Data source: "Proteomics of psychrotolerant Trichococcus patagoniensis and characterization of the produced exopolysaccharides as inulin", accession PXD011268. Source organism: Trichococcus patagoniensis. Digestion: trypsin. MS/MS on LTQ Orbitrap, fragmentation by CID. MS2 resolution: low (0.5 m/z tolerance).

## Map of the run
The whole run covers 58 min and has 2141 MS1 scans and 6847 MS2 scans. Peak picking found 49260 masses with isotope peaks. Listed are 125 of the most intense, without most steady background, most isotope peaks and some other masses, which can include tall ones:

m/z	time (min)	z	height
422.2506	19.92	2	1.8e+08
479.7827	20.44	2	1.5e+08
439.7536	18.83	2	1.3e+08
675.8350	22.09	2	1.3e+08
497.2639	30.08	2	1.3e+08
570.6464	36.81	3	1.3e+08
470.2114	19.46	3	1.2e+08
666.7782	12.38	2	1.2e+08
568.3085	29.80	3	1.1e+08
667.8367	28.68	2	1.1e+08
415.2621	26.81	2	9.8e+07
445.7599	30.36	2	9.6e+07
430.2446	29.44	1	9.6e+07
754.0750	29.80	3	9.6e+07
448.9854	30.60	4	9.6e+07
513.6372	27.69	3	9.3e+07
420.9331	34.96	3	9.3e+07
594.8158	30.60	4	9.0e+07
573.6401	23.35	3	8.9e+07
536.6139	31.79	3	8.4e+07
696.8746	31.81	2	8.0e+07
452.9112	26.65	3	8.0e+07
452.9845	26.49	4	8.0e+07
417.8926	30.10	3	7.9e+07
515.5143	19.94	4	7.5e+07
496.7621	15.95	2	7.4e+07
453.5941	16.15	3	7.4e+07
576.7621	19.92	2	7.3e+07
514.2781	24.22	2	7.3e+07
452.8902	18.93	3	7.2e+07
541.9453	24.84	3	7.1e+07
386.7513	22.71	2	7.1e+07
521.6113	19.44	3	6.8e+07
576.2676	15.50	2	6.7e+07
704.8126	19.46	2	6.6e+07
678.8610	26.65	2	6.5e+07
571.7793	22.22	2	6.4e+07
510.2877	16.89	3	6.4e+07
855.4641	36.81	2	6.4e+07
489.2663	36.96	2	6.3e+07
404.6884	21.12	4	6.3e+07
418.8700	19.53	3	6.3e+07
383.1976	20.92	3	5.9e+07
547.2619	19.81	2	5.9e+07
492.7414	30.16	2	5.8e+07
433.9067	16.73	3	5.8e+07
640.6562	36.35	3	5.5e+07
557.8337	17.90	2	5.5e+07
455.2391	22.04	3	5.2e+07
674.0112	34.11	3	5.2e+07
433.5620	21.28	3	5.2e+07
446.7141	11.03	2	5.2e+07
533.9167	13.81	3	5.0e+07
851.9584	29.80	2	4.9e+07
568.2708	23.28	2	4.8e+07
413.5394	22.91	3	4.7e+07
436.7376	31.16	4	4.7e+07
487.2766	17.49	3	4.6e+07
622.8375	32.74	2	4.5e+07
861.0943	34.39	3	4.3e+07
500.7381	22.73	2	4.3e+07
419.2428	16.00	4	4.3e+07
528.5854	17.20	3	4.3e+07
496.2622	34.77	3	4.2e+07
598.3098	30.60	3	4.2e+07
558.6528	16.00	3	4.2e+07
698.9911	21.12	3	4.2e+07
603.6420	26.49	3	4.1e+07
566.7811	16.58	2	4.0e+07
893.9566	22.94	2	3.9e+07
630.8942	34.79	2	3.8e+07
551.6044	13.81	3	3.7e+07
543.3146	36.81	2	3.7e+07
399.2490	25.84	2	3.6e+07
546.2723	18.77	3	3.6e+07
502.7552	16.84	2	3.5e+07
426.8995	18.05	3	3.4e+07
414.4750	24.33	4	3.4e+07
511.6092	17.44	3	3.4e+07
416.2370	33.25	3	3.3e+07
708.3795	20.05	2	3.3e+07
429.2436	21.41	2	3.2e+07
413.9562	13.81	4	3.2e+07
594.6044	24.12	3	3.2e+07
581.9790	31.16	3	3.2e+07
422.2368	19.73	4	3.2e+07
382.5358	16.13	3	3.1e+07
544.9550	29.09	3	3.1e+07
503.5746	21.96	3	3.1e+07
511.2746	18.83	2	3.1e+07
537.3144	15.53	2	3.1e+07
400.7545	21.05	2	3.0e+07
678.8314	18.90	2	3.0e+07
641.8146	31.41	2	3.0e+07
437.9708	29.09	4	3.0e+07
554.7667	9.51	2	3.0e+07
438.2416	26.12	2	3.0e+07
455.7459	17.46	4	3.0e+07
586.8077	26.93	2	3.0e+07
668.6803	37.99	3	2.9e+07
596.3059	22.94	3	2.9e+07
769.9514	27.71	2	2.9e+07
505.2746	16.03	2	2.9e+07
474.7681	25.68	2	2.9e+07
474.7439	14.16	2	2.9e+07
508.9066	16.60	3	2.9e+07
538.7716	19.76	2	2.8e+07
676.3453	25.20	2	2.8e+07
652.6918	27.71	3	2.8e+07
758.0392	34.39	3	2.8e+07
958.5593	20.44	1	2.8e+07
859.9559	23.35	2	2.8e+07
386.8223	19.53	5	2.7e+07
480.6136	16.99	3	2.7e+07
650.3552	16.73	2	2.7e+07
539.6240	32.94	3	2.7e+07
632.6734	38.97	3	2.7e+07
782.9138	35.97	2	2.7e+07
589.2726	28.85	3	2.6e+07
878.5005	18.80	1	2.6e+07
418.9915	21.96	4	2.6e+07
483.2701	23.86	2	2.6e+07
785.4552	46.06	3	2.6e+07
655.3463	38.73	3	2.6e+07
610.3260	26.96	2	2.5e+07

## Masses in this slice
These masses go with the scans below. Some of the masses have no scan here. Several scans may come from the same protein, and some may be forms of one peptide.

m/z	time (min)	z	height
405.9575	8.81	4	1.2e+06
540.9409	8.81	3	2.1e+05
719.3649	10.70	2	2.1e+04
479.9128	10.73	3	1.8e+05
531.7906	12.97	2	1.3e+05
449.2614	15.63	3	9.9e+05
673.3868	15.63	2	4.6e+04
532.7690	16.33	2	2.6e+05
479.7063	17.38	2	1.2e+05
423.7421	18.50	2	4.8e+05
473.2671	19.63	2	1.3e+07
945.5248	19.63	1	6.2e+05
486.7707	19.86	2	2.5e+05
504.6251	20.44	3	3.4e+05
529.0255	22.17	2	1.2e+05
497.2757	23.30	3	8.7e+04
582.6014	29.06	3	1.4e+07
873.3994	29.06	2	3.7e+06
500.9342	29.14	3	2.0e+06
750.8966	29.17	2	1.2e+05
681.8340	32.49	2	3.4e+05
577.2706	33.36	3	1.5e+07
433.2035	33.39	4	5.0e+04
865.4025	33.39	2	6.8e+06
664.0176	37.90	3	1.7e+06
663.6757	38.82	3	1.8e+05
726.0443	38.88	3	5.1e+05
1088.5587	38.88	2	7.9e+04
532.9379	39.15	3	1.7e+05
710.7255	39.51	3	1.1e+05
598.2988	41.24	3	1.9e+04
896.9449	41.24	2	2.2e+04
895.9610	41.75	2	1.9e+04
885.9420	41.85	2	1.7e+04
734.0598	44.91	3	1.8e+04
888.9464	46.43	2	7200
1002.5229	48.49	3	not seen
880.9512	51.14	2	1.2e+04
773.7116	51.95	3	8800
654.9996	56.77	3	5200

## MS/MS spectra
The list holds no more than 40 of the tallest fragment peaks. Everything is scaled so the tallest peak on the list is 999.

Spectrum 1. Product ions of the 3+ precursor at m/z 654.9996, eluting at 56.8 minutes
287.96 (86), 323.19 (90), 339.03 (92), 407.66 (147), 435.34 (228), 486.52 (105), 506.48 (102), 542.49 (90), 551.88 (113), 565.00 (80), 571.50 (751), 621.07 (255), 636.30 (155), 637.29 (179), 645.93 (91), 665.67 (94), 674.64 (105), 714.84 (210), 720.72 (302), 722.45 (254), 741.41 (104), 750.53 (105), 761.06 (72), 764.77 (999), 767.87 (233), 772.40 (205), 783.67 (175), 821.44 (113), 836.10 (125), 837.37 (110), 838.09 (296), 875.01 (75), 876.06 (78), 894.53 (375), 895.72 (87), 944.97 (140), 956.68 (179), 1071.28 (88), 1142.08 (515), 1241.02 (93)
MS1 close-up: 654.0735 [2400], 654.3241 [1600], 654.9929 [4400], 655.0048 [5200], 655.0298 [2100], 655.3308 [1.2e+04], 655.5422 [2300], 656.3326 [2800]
Peptide: TGADAAEVVQEAVSEAFLR (confidence 90%)
From: Galactose-1-phosphate uridylyltransferase (galT, A0A2T5IGQ0)
Peak assignments: 287.96 (y2), 407.66 (b9^2+), 435.34 (y3), 506.48 (y4), 571.50 (b12^2+), 674.64 (y12^2+), 720.72 (b15-H2O^2+), 722.45 (y6), 764.77 (b16^2+), 821.44 (y7)

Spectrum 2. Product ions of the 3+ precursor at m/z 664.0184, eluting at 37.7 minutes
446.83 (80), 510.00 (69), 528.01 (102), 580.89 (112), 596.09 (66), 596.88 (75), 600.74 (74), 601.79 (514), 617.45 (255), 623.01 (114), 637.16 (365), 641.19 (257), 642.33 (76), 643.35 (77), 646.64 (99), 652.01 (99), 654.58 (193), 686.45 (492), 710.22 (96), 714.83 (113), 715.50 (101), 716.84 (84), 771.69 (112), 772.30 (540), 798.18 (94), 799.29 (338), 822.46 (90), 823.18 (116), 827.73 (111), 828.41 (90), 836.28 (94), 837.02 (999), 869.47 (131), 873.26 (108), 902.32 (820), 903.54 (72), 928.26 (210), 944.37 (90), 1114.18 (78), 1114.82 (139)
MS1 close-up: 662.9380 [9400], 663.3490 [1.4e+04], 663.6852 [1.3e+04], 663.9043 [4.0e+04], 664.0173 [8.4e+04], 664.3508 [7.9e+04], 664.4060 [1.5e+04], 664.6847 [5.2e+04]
Peptide: DAMENGVLAGYPLVDVKAK (confidence 99%)
From: Elongation factor G (fusA, A0A2T5IP98)
Peak assignments: 580.89 (y11^2+), 600.74 (b12-H2O^2+), 637.16 (y12^2+), 715.50 (y14^2+), 772.30 (y7 or y15^2+), 823.18 (b16^2+), 837.02 (y16^2+), 869.47 (y8), 902.32 (y17^2+)

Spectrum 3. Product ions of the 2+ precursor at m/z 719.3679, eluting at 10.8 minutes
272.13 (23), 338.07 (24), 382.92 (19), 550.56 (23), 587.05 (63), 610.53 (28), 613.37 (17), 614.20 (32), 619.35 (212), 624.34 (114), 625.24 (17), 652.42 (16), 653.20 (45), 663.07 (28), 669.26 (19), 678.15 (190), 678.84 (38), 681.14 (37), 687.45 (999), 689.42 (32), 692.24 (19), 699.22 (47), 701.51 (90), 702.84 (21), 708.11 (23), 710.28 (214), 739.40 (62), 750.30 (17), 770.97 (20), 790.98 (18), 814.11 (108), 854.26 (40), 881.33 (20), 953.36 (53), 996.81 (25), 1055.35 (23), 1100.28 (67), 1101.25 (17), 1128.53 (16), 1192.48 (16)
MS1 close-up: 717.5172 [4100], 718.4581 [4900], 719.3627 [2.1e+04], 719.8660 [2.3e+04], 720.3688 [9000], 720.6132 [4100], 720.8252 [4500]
Peptide: LSHM[Oxidation]VDDKLHAR (confidence 99%)
From: DNA-directed RNA polymerase subunit beta (rpoB, A0A2T5IJE2)
Peak assignments: 338.07 (b3), 550.56 (y9^2+), 619.35 (y10^2+), 624.34 (y5), 625.24 (y5 13C), 681.14 (b6-H2O), 699.22 (b6), 710.28 (parent-H2O^2+), 739.40 (y6), 814.11 (b7), 854.26 (y7), 953.36 (y8), 1055.35 (b9), 1100.28 (y9), 1101.25 (y9 13C), 1192.48 (b10)

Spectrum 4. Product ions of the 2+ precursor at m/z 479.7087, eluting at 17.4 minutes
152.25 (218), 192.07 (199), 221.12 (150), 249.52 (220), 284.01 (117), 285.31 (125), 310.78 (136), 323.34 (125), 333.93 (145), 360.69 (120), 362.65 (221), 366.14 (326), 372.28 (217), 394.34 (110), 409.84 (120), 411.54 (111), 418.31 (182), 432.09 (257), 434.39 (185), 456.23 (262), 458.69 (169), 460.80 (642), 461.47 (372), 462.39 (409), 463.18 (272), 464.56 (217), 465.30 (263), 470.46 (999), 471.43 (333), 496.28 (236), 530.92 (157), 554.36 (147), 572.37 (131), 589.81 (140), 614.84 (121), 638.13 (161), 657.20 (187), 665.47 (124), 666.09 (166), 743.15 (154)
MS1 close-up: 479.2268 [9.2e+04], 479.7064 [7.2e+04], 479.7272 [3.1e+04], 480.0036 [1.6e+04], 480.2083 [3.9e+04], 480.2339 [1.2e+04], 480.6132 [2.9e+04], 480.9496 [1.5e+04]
Peptide: unidentified

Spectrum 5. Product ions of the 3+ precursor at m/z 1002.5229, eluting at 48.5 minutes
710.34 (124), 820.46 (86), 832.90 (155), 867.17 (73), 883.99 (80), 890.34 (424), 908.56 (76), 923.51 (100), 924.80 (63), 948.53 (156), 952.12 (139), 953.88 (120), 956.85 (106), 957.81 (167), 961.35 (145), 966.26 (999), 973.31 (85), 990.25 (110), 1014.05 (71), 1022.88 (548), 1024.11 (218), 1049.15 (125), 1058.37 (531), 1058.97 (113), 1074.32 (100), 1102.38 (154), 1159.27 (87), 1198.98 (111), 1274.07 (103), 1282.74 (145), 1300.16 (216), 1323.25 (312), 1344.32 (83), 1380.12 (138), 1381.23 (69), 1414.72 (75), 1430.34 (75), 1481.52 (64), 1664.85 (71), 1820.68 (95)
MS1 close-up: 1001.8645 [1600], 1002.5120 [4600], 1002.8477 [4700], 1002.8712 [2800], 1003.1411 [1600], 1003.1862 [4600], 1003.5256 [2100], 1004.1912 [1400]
Peptide: EYIPAVEAGLRDAM[Oxidation]ENGVLAGYPLVDVK (confidence 90%)
From: Elongation factor G (fusA, A0A2T5IP98)
Peak assignments: 890.34 (y8), 957.81 (b18-NH3^2+ or b18-H2O^2+), 961.35 (y9), 966.26 (b18^2+), 973.31 (y18-NH3^2+ or y18-H2O^2+), 1014.05 (b19-H2O^2+), 1022.88 (b19^2+), 1058.37 (b20^2+), 1074.32 (y10), 1102.38 (y21^2+), 1274.07 (b24^2+), 1323.25 (b25^2+)

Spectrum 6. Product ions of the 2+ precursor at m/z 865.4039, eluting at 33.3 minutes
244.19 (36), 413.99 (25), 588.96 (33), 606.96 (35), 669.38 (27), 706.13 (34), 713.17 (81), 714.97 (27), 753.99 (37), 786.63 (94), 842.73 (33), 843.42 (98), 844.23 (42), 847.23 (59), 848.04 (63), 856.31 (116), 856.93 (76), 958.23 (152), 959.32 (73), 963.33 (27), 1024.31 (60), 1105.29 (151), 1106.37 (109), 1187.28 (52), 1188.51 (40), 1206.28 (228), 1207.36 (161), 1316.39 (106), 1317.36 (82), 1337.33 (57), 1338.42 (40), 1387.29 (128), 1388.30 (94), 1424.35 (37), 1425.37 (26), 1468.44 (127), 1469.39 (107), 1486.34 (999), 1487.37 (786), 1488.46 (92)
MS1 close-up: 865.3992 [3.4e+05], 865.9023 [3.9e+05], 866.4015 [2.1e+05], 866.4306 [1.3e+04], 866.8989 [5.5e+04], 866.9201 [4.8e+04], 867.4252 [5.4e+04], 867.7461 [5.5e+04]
Peptide: GTFSMTFDHYEAVPK (confidence 99%)
From: Elongation factor G (fusA, A0A2T5IP98)
Peak assignments: 244.19 (y2), 413.99 (y4), 606.96 (b6-H2O), 669.38 (y11^2+), 706.13 (y6), 713.17 (y12^2+), 753.99 (b7-H2O), 786.63 (y13^2+), 843.42 (y7), 844.23 (y7 13C), 856.31 (parent-H2O^2+), 958.23 (y8), 959.32 (y8 13C), 1024.31 (b9), 1105.29 (y9), 1106.37 (y9 13C), 1187.28 (b10), 1206.28 (y10), 1207.36 (y10 13C), 1316.39 (b11), 1317.36 (b11 13C), 1337.33 (y11), 1338.42 (y11 13C), 1387.29 (b12), 1388.30 (b12 13C), 1424.35 (y12), 1425.37 (y12 13C), 1468.44 (b13-H2O), 1469.39 (b13-H2O 13C), 1486.34 (b13), 1487.37 (b13 13C)

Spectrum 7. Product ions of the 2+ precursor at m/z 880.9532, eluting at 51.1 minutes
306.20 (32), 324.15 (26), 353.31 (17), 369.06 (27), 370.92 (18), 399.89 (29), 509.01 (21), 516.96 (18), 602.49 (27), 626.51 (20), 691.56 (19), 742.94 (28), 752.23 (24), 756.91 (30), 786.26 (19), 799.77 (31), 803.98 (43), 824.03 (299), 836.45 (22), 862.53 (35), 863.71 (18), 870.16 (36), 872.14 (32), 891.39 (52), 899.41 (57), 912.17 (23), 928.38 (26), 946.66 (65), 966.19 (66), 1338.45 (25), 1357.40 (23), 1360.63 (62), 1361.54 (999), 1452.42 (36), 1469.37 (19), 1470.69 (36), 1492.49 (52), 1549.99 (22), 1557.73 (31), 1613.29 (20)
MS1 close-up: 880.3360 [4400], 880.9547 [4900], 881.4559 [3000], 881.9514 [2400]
Peptide: GGPGMPEMLSLSSIISGK (confidence 99%)
From: Dihydroxy-acid dehydratase (ilvD, A0A2T5IEG6)
Peak assignments: 399.89 (b5), 786.26 (y8-H2O), 824.03 (y16^2+), 870.16 (b9), 891.39 (y9), 1357.40 (b14), 1361.54 (y13), 1452.42 (b15-H2O), 1470.69 (b15), 1492.49 (y14), 1557.73 (b16)

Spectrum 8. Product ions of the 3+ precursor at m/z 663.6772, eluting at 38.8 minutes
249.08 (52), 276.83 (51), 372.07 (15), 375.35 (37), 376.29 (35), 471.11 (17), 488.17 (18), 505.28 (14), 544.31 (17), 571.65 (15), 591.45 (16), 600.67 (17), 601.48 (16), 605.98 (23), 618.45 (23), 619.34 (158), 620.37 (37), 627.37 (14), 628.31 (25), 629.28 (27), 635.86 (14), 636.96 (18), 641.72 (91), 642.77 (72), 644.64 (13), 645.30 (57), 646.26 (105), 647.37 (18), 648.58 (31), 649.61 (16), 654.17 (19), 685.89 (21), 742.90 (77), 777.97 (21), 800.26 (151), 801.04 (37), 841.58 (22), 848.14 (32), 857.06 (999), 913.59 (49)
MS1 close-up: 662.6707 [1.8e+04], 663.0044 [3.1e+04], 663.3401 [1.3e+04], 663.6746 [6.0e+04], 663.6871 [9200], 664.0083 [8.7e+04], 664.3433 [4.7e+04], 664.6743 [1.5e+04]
Peptide: YLLDNGLLHGDC[Carbamidomethyl]LTVTGK (confidence 99%)
From: Dihydroxy-acid dehydratase (ilvD, A0A2T5IEG6)
Peak assignments: 249.08 (a2), 618.45 (y6), 619.34 (b5), 620.37 (b5 13C), 685.89 (y13^2+), 800.26 (y15^2+), 857.06 (y16^2+)

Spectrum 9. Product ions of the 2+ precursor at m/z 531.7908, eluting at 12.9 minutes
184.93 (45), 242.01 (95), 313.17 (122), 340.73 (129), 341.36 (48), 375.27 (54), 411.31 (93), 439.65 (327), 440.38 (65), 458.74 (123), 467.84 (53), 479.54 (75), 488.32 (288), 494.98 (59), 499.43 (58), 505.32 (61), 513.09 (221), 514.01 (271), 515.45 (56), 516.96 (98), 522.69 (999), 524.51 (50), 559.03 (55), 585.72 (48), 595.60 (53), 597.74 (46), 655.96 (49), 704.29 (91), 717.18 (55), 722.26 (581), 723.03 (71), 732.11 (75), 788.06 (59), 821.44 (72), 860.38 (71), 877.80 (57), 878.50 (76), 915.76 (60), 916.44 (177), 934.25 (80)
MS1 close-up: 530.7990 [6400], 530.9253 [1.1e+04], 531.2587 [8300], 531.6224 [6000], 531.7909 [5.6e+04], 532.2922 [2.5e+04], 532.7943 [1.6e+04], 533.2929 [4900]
Peptide: SPGVYFHKK (confidence 99%)
From: DNA-directed RNA polymerase subunit beta (rpoB, A0A2T5IJE2)
Peak assignments: 184.93 (b2), 242.01 (b3), 313.17 (a4), 411.31 (y6^2+), 439.65 (y7^2+), 458.74 (b8^2+), 488.32 (y8^2+), 522.69 (parent-H2O^2+), 704.29 (y5-H2O), 722.26 (y5), 821.44 (y6), 860.38 (y7-H2O), 878.50 (y7), 916.44 (b8)

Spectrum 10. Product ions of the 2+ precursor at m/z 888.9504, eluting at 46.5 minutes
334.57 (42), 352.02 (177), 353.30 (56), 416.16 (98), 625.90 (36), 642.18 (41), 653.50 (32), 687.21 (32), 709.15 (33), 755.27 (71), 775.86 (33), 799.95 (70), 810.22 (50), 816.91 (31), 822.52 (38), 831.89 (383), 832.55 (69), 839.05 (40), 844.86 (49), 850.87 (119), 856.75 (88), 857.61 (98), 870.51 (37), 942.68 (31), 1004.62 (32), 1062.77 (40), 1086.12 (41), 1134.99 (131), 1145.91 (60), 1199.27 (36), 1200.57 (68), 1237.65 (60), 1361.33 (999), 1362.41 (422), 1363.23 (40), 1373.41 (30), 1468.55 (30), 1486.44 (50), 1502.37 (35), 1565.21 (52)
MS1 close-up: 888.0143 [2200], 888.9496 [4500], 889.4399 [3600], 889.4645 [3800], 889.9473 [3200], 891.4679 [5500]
Compared with scan 7, the neutral mass is about 15.99 Da heavier. The peaks in common include that scan's y13. Moved by the same mass, divided by the ion's charge: that scan's b5 to 416.16, b14 to 1373.41, b15 to 1486.44, y16^2+ to 831.89.
Peptide: GGPGM[Oxidation]PEMLSLSSIISGK (confidence 85%); or another sequence or form (confidence 15%)
From: Dihydroxy-acid dehydratase (ilvD, A0A2T5IEG6)
Peak assignments: 416.16 (b5), 642.18 (b7), 831.89 (y16^2+), 1086.12 (b11), 1361.33 (y13), 1362.41 (y13 13C), 1373.41 (b14), 1468.55 (b15-H2O), 1486.44 (b15)

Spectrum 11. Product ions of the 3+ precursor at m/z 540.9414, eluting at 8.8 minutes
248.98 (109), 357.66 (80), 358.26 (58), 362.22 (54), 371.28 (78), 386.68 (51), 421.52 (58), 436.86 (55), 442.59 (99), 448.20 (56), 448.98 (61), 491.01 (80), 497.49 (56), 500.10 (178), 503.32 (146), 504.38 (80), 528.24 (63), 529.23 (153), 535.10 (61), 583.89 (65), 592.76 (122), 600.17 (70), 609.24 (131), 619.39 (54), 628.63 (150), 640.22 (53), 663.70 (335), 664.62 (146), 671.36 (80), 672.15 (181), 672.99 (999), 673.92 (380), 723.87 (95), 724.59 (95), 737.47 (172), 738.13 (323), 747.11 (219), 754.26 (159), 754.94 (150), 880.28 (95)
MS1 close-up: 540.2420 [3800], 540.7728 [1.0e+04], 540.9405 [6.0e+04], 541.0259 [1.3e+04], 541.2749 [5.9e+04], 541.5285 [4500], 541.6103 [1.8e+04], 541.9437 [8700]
Peptide: LYC[Carbamidomethyl]ADKETHVEKK (confidence 99%)
From: Fructose-1,6-bisphosphatase class 3 (fbp, A0A2T5IN67)
Peak assignments: 362.22 (y6-H2O^2+), 371.28 (y6^2+), 448.98 (y11^3+), 491.01 (y8-H2O^2+ or b8^2+), 500.10 (y8^2+), 503.32 (y4), 535.10 (parent-H2O^3+), 583.89 (y10-H2O^2+), 592.76 (y10^2+), 609.24 (b10^2+), 640.22 (y5), 672.99 (y11^2+), 738.13 (b12^2+), 754.26 (y12^2+), 880.28 (b7)

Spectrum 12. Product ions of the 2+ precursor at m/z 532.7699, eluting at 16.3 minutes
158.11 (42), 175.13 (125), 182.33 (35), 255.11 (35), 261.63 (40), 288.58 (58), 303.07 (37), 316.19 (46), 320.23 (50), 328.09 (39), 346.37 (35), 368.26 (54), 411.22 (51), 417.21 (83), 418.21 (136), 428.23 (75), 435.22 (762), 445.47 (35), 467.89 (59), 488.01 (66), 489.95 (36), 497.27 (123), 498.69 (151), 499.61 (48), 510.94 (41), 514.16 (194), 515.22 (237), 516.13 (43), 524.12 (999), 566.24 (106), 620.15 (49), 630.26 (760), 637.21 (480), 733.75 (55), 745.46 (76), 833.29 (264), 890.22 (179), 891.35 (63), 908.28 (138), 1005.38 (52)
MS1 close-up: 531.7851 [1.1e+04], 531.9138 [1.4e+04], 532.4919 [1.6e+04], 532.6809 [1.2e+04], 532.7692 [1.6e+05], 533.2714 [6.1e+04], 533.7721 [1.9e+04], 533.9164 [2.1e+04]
Peptide: RYDMAPVGR (confidence 99%)
From: DNA-directed RNA polymerase subunit beta (rpoB, A0A2T5IJE2)
Peak assignments: 158.11 (y1-NH3), 175.13 (y1), 303.07 (b2-NH3), 320.23 (b2), 411.22 (y4-NH3), 417.21 (b3-H2O), 418.21 (b3-NH3), 428.23 (y4), 435.22 (b3), 524.12 (parent-H2O^2+), 566.24 (b4), 620.15 (b5-NH3), 630.26 (y6), 637.21 (b5), 745.46 (y7), 833.29 (b7), 890.22 (b8), 908.28 (y8)

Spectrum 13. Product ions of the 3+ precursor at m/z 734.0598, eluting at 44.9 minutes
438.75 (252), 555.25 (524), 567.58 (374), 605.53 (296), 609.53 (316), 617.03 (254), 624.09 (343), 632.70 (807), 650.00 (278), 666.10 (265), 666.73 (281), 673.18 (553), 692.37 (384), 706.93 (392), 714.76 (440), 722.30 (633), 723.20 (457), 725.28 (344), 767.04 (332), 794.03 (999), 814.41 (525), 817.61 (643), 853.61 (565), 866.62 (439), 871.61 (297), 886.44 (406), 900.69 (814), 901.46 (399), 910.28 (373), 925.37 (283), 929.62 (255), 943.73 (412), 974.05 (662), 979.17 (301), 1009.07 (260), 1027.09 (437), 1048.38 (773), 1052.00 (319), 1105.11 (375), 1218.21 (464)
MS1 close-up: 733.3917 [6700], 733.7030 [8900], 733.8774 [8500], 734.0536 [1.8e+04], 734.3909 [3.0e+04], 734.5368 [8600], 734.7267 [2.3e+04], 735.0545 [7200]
Peptide: PIETPEGPNIGLINSLSSYAK (confidence 75%); or another sequence or form (confidence 25%)
From: DNA-directed RNA polymerase subunit beta (rpoB, A0A2T5IJE2), if the peptide is right
Peak assignments: 555.25 (y5), 609.53 (b12^2+), 650.00 (y6-H2O or b6-NH3), 666.73 (b13^2+), 767.04 (y15^2+ or b15^2+), 814.41 (b16-H2O^2+), 866.62 (b17^2+), 871.61 (y17-H2O^2+ or y17-NH3^2+), 910.28 (b18^2+), 1048.38 (b10), 1052.00 (y20^2+)

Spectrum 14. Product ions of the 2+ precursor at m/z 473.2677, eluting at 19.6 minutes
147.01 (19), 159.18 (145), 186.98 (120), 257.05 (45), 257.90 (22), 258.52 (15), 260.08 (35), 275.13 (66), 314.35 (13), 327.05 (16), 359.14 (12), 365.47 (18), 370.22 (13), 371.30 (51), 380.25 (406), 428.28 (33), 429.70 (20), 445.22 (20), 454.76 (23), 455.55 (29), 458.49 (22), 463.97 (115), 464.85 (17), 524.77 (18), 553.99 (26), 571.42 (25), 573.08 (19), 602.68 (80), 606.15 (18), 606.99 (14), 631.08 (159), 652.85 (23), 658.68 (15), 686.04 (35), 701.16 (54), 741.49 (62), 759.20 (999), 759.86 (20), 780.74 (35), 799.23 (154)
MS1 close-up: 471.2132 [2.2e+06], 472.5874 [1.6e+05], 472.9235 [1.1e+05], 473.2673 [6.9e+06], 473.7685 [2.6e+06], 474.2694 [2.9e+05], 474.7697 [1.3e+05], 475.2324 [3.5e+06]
Peptide: SVQEEIIK (confidence 99%)
From: Elongation factor G (fusA, A0A2T5IP98)
Peak assignments: 159.18 (a2), 186.98 (b2), 260.08 (y2), 380.25 (y6^2+), 429.70 (y7^2+), 463.97 (parent-H2O^2+), 631.08 (y5), 686.04 (b6), 759.20 (y6), 799.23 (b7)

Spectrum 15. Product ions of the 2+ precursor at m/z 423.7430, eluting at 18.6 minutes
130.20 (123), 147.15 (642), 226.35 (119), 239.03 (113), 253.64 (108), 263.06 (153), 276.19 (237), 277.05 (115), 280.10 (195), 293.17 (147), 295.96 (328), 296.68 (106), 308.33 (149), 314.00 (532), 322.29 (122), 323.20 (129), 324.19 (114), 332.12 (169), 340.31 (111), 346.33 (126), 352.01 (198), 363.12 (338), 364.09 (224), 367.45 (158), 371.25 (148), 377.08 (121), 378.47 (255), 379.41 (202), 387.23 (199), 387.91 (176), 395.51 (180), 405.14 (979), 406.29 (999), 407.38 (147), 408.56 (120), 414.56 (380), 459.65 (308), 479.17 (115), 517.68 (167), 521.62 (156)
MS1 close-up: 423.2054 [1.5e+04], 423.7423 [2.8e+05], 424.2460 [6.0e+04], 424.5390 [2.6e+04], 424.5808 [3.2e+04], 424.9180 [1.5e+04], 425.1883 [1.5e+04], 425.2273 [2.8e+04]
Peptide: unknown

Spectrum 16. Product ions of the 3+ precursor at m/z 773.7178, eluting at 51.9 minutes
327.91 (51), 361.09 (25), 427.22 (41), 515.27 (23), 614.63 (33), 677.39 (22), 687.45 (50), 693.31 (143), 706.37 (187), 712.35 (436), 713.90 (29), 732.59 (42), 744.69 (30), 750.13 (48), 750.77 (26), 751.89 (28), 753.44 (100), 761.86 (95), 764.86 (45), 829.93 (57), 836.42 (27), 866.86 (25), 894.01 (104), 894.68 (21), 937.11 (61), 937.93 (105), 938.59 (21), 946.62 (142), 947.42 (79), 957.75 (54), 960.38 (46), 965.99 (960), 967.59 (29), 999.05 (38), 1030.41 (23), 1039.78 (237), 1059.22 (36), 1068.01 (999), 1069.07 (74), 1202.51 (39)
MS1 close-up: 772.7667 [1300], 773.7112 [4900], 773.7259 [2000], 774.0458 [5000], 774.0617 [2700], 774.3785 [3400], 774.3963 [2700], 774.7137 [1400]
Peptide: ALGFGSDDQILEIFGDHESLR (confidence 90%)
From: DNA-directed RNA polymerase subunit beta (rpoB, A0A2T5IJE2)
Peak assignments: 515.27 (b6-H2O), 693.31 (y18^3+), 712.35 (y19^3+), 836.42 (y14^2+), 894.01 (y15^2+), 937.93 (y16^2+), 960.38 (y8), 965.99 (y17^2+), 1039.78 (y18^2+), 1068.01 (y19^2+), 1202.51 (y10)

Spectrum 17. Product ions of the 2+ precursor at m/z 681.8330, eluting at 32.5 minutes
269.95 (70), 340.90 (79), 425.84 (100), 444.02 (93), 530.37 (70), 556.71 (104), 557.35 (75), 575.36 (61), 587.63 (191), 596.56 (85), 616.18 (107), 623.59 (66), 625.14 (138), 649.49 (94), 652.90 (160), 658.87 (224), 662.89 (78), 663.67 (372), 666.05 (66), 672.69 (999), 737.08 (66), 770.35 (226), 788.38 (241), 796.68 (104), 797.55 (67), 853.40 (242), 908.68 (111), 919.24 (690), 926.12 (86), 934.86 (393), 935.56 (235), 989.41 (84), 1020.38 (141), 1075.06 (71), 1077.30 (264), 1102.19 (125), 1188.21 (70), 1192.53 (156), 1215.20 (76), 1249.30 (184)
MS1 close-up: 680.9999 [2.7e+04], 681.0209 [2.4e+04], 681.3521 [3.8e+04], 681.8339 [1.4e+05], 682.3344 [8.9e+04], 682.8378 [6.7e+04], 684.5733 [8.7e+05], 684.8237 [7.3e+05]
Peptide: unassigned

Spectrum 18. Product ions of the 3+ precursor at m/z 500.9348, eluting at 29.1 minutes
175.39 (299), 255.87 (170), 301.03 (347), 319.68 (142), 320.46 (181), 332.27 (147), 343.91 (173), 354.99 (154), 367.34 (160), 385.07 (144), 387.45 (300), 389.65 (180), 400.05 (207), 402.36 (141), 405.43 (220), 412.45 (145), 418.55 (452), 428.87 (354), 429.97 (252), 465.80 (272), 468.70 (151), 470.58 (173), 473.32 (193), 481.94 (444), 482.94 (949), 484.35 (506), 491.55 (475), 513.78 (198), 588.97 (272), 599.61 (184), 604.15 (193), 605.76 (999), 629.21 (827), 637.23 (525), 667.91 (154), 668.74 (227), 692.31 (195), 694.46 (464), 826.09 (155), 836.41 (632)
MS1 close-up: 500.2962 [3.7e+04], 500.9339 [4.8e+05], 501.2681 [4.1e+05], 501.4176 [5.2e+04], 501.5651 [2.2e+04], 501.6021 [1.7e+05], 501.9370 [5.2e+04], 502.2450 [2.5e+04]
Peptide: INKYGFIETPYR (confidence 95%)
From: DNA-directed RNA polymerase subunit beta (rpoB, A0A2T5IJE2)
Peak assignments: 389.65 (y6^2+), 418.55 (b7^2+), 491.55 (y8^2+), 637.23 (y10^2+), 694.46 (y11^2+), 836.41 (b7)

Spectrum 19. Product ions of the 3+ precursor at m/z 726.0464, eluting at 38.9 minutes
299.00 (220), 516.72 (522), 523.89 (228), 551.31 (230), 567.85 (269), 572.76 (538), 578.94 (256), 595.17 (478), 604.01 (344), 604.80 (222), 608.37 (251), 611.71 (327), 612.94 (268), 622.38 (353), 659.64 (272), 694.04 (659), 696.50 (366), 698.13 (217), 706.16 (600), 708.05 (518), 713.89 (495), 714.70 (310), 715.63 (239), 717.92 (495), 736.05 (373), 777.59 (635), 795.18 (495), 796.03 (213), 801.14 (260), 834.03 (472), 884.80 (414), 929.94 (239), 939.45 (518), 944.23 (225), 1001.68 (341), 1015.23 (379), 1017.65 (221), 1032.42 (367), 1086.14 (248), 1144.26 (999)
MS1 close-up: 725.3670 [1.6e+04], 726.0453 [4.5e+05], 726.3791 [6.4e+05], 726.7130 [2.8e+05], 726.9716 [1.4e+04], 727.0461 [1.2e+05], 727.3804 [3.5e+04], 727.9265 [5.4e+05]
Peptide: QAVPLINPQAPFVGTGM[Oxidation]EYK (confidence 90%)
From: DNA-directed RNA polymerase subunit beta (rpoB, A0A2T5IJE2)
Peak assignments: 299.00 (b3), 516.72 (b10^2+), 572.76 (y10^2+), 608.37 (y11^2+), 622.38 (b6), 777.59 (y14^2+), 801.14 (y7), 834.03 (y15^2+), 939.45 (y17^2+), 944.23 (b9-NH3), 1015.23 (b19^2+), 1032.42 (b10), 1144.26 (y10)

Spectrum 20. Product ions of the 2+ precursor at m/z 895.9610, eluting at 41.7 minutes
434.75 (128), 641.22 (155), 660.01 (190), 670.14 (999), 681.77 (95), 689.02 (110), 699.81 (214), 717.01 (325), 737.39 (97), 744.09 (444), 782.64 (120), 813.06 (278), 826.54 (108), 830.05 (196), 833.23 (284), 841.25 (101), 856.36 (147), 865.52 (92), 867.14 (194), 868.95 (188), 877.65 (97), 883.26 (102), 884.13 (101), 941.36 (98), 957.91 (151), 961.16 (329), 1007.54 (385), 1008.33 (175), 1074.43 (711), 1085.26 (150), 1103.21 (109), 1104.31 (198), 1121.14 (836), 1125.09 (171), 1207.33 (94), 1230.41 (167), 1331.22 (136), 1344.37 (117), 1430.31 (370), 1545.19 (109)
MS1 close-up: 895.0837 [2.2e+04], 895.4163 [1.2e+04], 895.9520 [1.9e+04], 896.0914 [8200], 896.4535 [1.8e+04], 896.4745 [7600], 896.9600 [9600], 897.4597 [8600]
Peptide: DAMENGVLAGYPLVDVK (confidence 99%)
From: Elongation factor G (fusA, A0A2T5IP98)
Peak assignments: 670.14 (y6), 689.02 (a7), 699.81 (b7-NH3), 717.01 (b7), 737.39 (y14^2+), 813.06 (b8-NH3), 830.05 (b8), 833.23 (y7), 883.26 (b9-H2O), 961.16 (y9), 1074.43 (y10), 1103.21 (b11-H2O), 1104.31 (b11-NH3), 1121.14 (b11), 1230.41 (y12), 1331.22 (b13), 1344.37 (y13), 1430.31 (b14)

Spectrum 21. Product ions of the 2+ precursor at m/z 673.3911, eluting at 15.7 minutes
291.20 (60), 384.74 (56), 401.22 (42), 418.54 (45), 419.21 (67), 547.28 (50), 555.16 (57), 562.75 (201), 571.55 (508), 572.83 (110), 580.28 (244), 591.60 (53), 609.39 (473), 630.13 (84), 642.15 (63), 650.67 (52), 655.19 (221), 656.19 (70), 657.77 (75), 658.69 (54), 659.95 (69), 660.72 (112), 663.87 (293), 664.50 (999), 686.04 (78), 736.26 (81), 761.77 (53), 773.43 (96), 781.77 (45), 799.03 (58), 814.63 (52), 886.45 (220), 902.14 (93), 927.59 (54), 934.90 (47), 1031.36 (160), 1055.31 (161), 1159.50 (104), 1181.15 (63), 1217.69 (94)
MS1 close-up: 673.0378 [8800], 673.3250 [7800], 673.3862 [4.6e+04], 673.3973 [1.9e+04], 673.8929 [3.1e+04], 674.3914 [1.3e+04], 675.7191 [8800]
Against scan 14, this peptide measures about 400.25 Da heavier. The peaks in common include scan 14's b6 and b7. Moved by the same mass, divided by the ion's charge: that scan's y5 to 1031.36 (y9 here), y6 to 1159.50 (y10 here), y6^2+ to 580.28 (y10^2+ here), y7^2+ to 630.13 (y11^2+ here).
Peptide: SVQEEIIKKSGK (confidence 99%)
From: Elongation factor G (fusA, A0A2T5IP98)
Peak assignments: 419.21 (y4), 547.28 (y5), 555.16 (b5-H2O), 562.75 (b10-H2O^2+), 571.55 (b10^2+), 572.83 (b5), 580.28 (y10^2+), 630.13 (y11^2+), 642.15 (y6-H2O), 664.50 (parent-H2O^2+), 686.04 (b6), 773.43 (y7), 799.03 (b7), 902.14 (y8), 1031.36 (y9), 1055.31 (b9), 1159.50 (y10)

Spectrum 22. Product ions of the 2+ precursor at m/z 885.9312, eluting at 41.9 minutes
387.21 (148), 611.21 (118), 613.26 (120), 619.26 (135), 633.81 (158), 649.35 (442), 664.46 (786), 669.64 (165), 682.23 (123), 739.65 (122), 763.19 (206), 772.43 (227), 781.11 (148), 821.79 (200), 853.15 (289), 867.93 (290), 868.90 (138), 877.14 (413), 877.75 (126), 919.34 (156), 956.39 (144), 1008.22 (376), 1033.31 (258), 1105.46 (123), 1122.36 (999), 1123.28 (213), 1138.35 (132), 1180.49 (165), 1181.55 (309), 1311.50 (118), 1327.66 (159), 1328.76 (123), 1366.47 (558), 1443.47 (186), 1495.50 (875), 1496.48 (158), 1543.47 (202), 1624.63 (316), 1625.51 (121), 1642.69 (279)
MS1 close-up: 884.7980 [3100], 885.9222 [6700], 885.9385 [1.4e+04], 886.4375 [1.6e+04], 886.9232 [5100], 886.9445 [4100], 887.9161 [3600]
Peptide: GAVTDFFNRNPFEEK (confidence 99%)
From: Dihydroxy-acid dehydratase (ilvD, A0A2T5IEG6)
Peak assignments: 649.35 (y5), 664.46 (y10^2+), 763.19 (y6), 772.43 (y12^2+), 821.79 (y13^2+), 877.14 (parent-H2O^2+), 919.34 (y7), 1008.22 (b9), 1033.31 (y8), 1105.46 (b10-NH3), 1122.36 (b10), 1123.28 (b10 13C), 1180.49 (y9), 1327.66 (y10), 1328.76 (y10 13C), 1366.47 (b12), 1495.50 (b13), 1496.48 (b13 13C), 1543.47 (y12), 1624.63 (b14), 1625.51 (b14 13C), 1642.69 (y13)

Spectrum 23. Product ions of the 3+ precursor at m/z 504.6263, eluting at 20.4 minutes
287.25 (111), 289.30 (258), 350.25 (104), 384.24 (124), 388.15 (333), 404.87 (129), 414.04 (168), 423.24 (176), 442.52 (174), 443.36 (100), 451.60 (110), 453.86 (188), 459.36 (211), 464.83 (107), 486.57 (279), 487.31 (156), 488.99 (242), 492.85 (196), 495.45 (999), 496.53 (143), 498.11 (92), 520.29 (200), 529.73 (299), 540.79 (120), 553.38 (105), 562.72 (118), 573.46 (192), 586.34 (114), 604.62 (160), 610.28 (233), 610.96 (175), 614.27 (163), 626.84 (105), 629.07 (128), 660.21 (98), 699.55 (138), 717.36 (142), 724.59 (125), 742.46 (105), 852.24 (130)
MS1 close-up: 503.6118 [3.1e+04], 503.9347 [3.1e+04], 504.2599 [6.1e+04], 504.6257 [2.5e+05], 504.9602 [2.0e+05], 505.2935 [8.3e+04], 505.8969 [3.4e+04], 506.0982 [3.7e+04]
Peptide: IKVIGVGGAGSNAVNR (confidence 99%)
From: Cell division protein FtsZ (ftsZ, A0A2T5IR51)
Peak assignments: 287.25 (y5^2+), 289.30 (y2), 388.15 (y3), 423.24 (y9^2+), 451.60 (y10^2+), 459.36 (y4), 529.73 (y12^2+), 562.72 (b13^2+), 573.46 (y5), 586.34 (y13^2+), 610.28 (b6), 660.21 (y6), 717.36 (y7), 724.59 (b8)

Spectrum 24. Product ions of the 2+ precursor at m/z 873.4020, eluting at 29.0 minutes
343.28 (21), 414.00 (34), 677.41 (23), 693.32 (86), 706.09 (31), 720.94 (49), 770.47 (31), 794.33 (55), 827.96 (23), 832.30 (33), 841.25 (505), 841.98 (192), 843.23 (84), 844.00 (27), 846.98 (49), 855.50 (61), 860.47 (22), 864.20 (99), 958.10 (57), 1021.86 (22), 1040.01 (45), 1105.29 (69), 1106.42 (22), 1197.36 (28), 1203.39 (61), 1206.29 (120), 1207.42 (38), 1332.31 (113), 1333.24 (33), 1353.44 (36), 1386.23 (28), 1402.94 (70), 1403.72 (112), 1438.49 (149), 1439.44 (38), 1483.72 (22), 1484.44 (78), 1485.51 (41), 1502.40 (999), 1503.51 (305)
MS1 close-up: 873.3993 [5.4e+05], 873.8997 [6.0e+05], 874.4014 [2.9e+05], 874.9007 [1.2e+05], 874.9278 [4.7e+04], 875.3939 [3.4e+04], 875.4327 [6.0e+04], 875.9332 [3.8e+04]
Compared with scan 6, this peptide measures about 16.00 Da heavier. The peaks in common include that scan's y4, y6, y7, y8, y9 and y10. Shifted by that mass, divided by the ion's charge: that scan's b10 to 1203.39, b11 to 1332.31, b13 to 1502.40, y11 to 1353.44, y11^2+ to 677.41.
Peptide: GTFSM[Oxidation]TFDHYEAVPK (confidence 99%)
From: Elongation factor G (fusA, A0A2T5IP98)
Peak assignments: 343.28 (y3), 414.00 (y4), 677.41 (y11^2+), 693.32 (b12-H2O^2+), 706.09 (y6), 794.33 (y13^2+), 843.23 (y7), 864.20 (parent-H2O^2+), 958.10 (y8), 1105.29 (y9), 1106.42 (y9 13C), 1203.39 (b10), 1206.29 (y10), 1207.42 (y10 13C), 1332.31 (b11), 1333.24 (b11 13C), 1353.44 (y11), 1484.44 (b13-H2O), 1485.51 (b13-H2O 13C), 1502.40 (b13), 1503.51 (b13 13C)

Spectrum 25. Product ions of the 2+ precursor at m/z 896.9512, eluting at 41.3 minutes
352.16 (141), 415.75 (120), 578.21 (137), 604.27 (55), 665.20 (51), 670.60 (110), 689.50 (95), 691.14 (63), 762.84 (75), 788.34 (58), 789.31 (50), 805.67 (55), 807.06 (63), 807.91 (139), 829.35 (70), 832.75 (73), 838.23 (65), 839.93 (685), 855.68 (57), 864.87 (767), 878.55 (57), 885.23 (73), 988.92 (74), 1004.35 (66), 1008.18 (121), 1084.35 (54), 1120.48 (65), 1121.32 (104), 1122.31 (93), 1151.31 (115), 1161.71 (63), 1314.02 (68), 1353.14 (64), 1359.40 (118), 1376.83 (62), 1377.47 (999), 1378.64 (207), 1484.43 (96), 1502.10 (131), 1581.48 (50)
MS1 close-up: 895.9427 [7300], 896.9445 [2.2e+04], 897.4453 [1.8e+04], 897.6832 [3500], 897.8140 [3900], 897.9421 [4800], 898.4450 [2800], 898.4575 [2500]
Against scan 10, this peptide measures about 16.00 Da heavier. The peaks in common include that scan's b5. Moved by the same mass, divided by the ion's charge: scan 10's y13 to 1377.47, y16^2+ to 839.93.
Peptide: GGPGM[Oxidation]PEM[Oxidation]LSLSSIISGK (confidence 99%)
From: Dihydroxy-acid dehydratase (ilvD, A0A2T5IEG6)
Peak assignments: 415.75 (b5), 604.27 (y6), 689.50 (y13^2+), 691.14 (y7), 762.84 (y14^2+), 839.93 (y16^2+), 988.92 (b10), 1004.35 (y10), 1084.35 (b11-H2O), 1151.31 (y11), 1359.40 (y13-H2O), 1377.47 (y13), 1378.64 (y13 13C), 1484.43 (b15-H2O), 1581.48 (y15)

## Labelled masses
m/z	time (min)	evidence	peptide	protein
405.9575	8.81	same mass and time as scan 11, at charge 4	LYC[Carbamidomethyl]ADKETHVEKK	fbp
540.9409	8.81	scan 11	LYC[Carbamidomethyl]ADKETHVEKK	fbp
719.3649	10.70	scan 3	LSHM[Oxidation]VDDKLHAR	rpoB
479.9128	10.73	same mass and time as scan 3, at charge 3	LSHM[Oxidation]VDDKLHAR	rpoB
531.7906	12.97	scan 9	SPGVYFHKK	rpoB
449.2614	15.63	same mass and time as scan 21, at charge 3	SVQEEIIKKSGK	fusA
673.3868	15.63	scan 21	SVQEEIIKKSGK	fusA
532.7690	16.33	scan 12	RYDMAPVGR	rpoB
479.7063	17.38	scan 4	unlabelled	-
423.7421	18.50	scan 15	unlabelled	-
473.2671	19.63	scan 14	SVQEEIIK	fusA
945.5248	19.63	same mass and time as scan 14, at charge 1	SVQEEIIK	fusA
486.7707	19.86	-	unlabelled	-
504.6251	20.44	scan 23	IKVIGVGGAGSNAVNR	ftsZ
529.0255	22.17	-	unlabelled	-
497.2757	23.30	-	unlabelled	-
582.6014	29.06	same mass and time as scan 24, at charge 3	GTFSM[Oxidation]TFDHYEAVPK	fusA
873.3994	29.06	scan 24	GTFSM[Oxidation]TFDHYEAVPK	fusA
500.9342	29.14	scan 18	INKYGFIETPYR	rpoB
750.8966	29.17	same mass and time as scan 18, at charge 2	INKYGFIETPYR	rpoB
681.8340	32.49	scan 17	unlabelled	-
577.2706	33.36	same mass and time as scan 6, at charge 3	GTFSMTFDHYEAVPK	fusA
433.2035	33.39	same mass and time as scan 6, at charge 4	GTFSMTFDHYEAVPK	fusA
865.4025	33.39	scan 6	GTFSMTFDHYEAVPK	fusA
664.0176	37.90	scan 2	DAMENGVLAGYPLVDVKAK	fusA
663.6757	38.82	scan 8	YLLDNGLLHGDC[Carbamidomethyl]LTVTGK	ilvD
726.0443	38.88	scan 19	QAVPLINPQAPFVGTGM[Oxidation]EYK	rpoB
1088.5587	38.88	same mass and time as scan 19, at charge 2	QAVPLINPQAPFVGTGM[Oxidation]EYK	rpoB
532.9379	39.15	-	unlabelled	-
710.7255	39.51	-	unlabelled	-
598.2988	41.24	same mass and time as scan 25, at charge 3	GGPGM[Oxidation]PEM[Oxidation]LSLSSIISGK	ilvD
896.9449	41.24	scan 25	GGPGM[Oxidation]PEM[Oxidation]LSLSSIISGK	ilvD
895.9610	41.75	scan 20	DAMENGVLAGYPLVDVK	fusA
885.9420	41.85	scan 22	GAVTDFFNRNPFEEK	ilvD
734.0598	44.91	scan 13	PIETPEGPNIGLINSLSSYAK (uncertain)	rpoB, if the peptide is right
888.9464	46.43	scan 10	GGPGM[Oxidation]PEMLSLSSIISGK	ilvD
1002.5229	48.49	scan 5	EYIPAVEAGLRDAM[Oxidation]ENGVLAGYPLVDVK	fusA
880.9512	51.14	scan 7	GGPGMPEMLSLSSIISGK	ilvD
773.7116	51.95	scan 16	ALGFGSDDQILEIFGDHESLR	rpoB
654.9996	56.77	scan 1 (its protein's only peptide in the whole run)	TGADAAEVVQEAVSEAFLR	galT (rests on one peptide)

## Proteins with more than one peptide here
- Scans 2, 5, 6, 14, 20, 21 and 24: 6 peptides of Elongation factor G (fusA, A0A2T5IP98). These scans cover residues 536-565 and 666-692 of its 696 residues.
- Scans 3, 9, 12, 16, 18 and 19: 6 peptides of DNA-directed RNA polymerase subunit beta (rpoB, A0A2T5IJE2). These scans cover residues 141-149, 198-218, 269-277, 541-552, 650-669 and 1036-1047 of its 1175 residues. Scan 13 may belong here too.
- Scans 7, 8, 10, 22 and 25: 3 peptides of Dihydroxy-acid dehydratase (ilvD, A0A2T5IEG6). These scans cover residues 337-354, 447-464 and 556-570 of its 570 residues.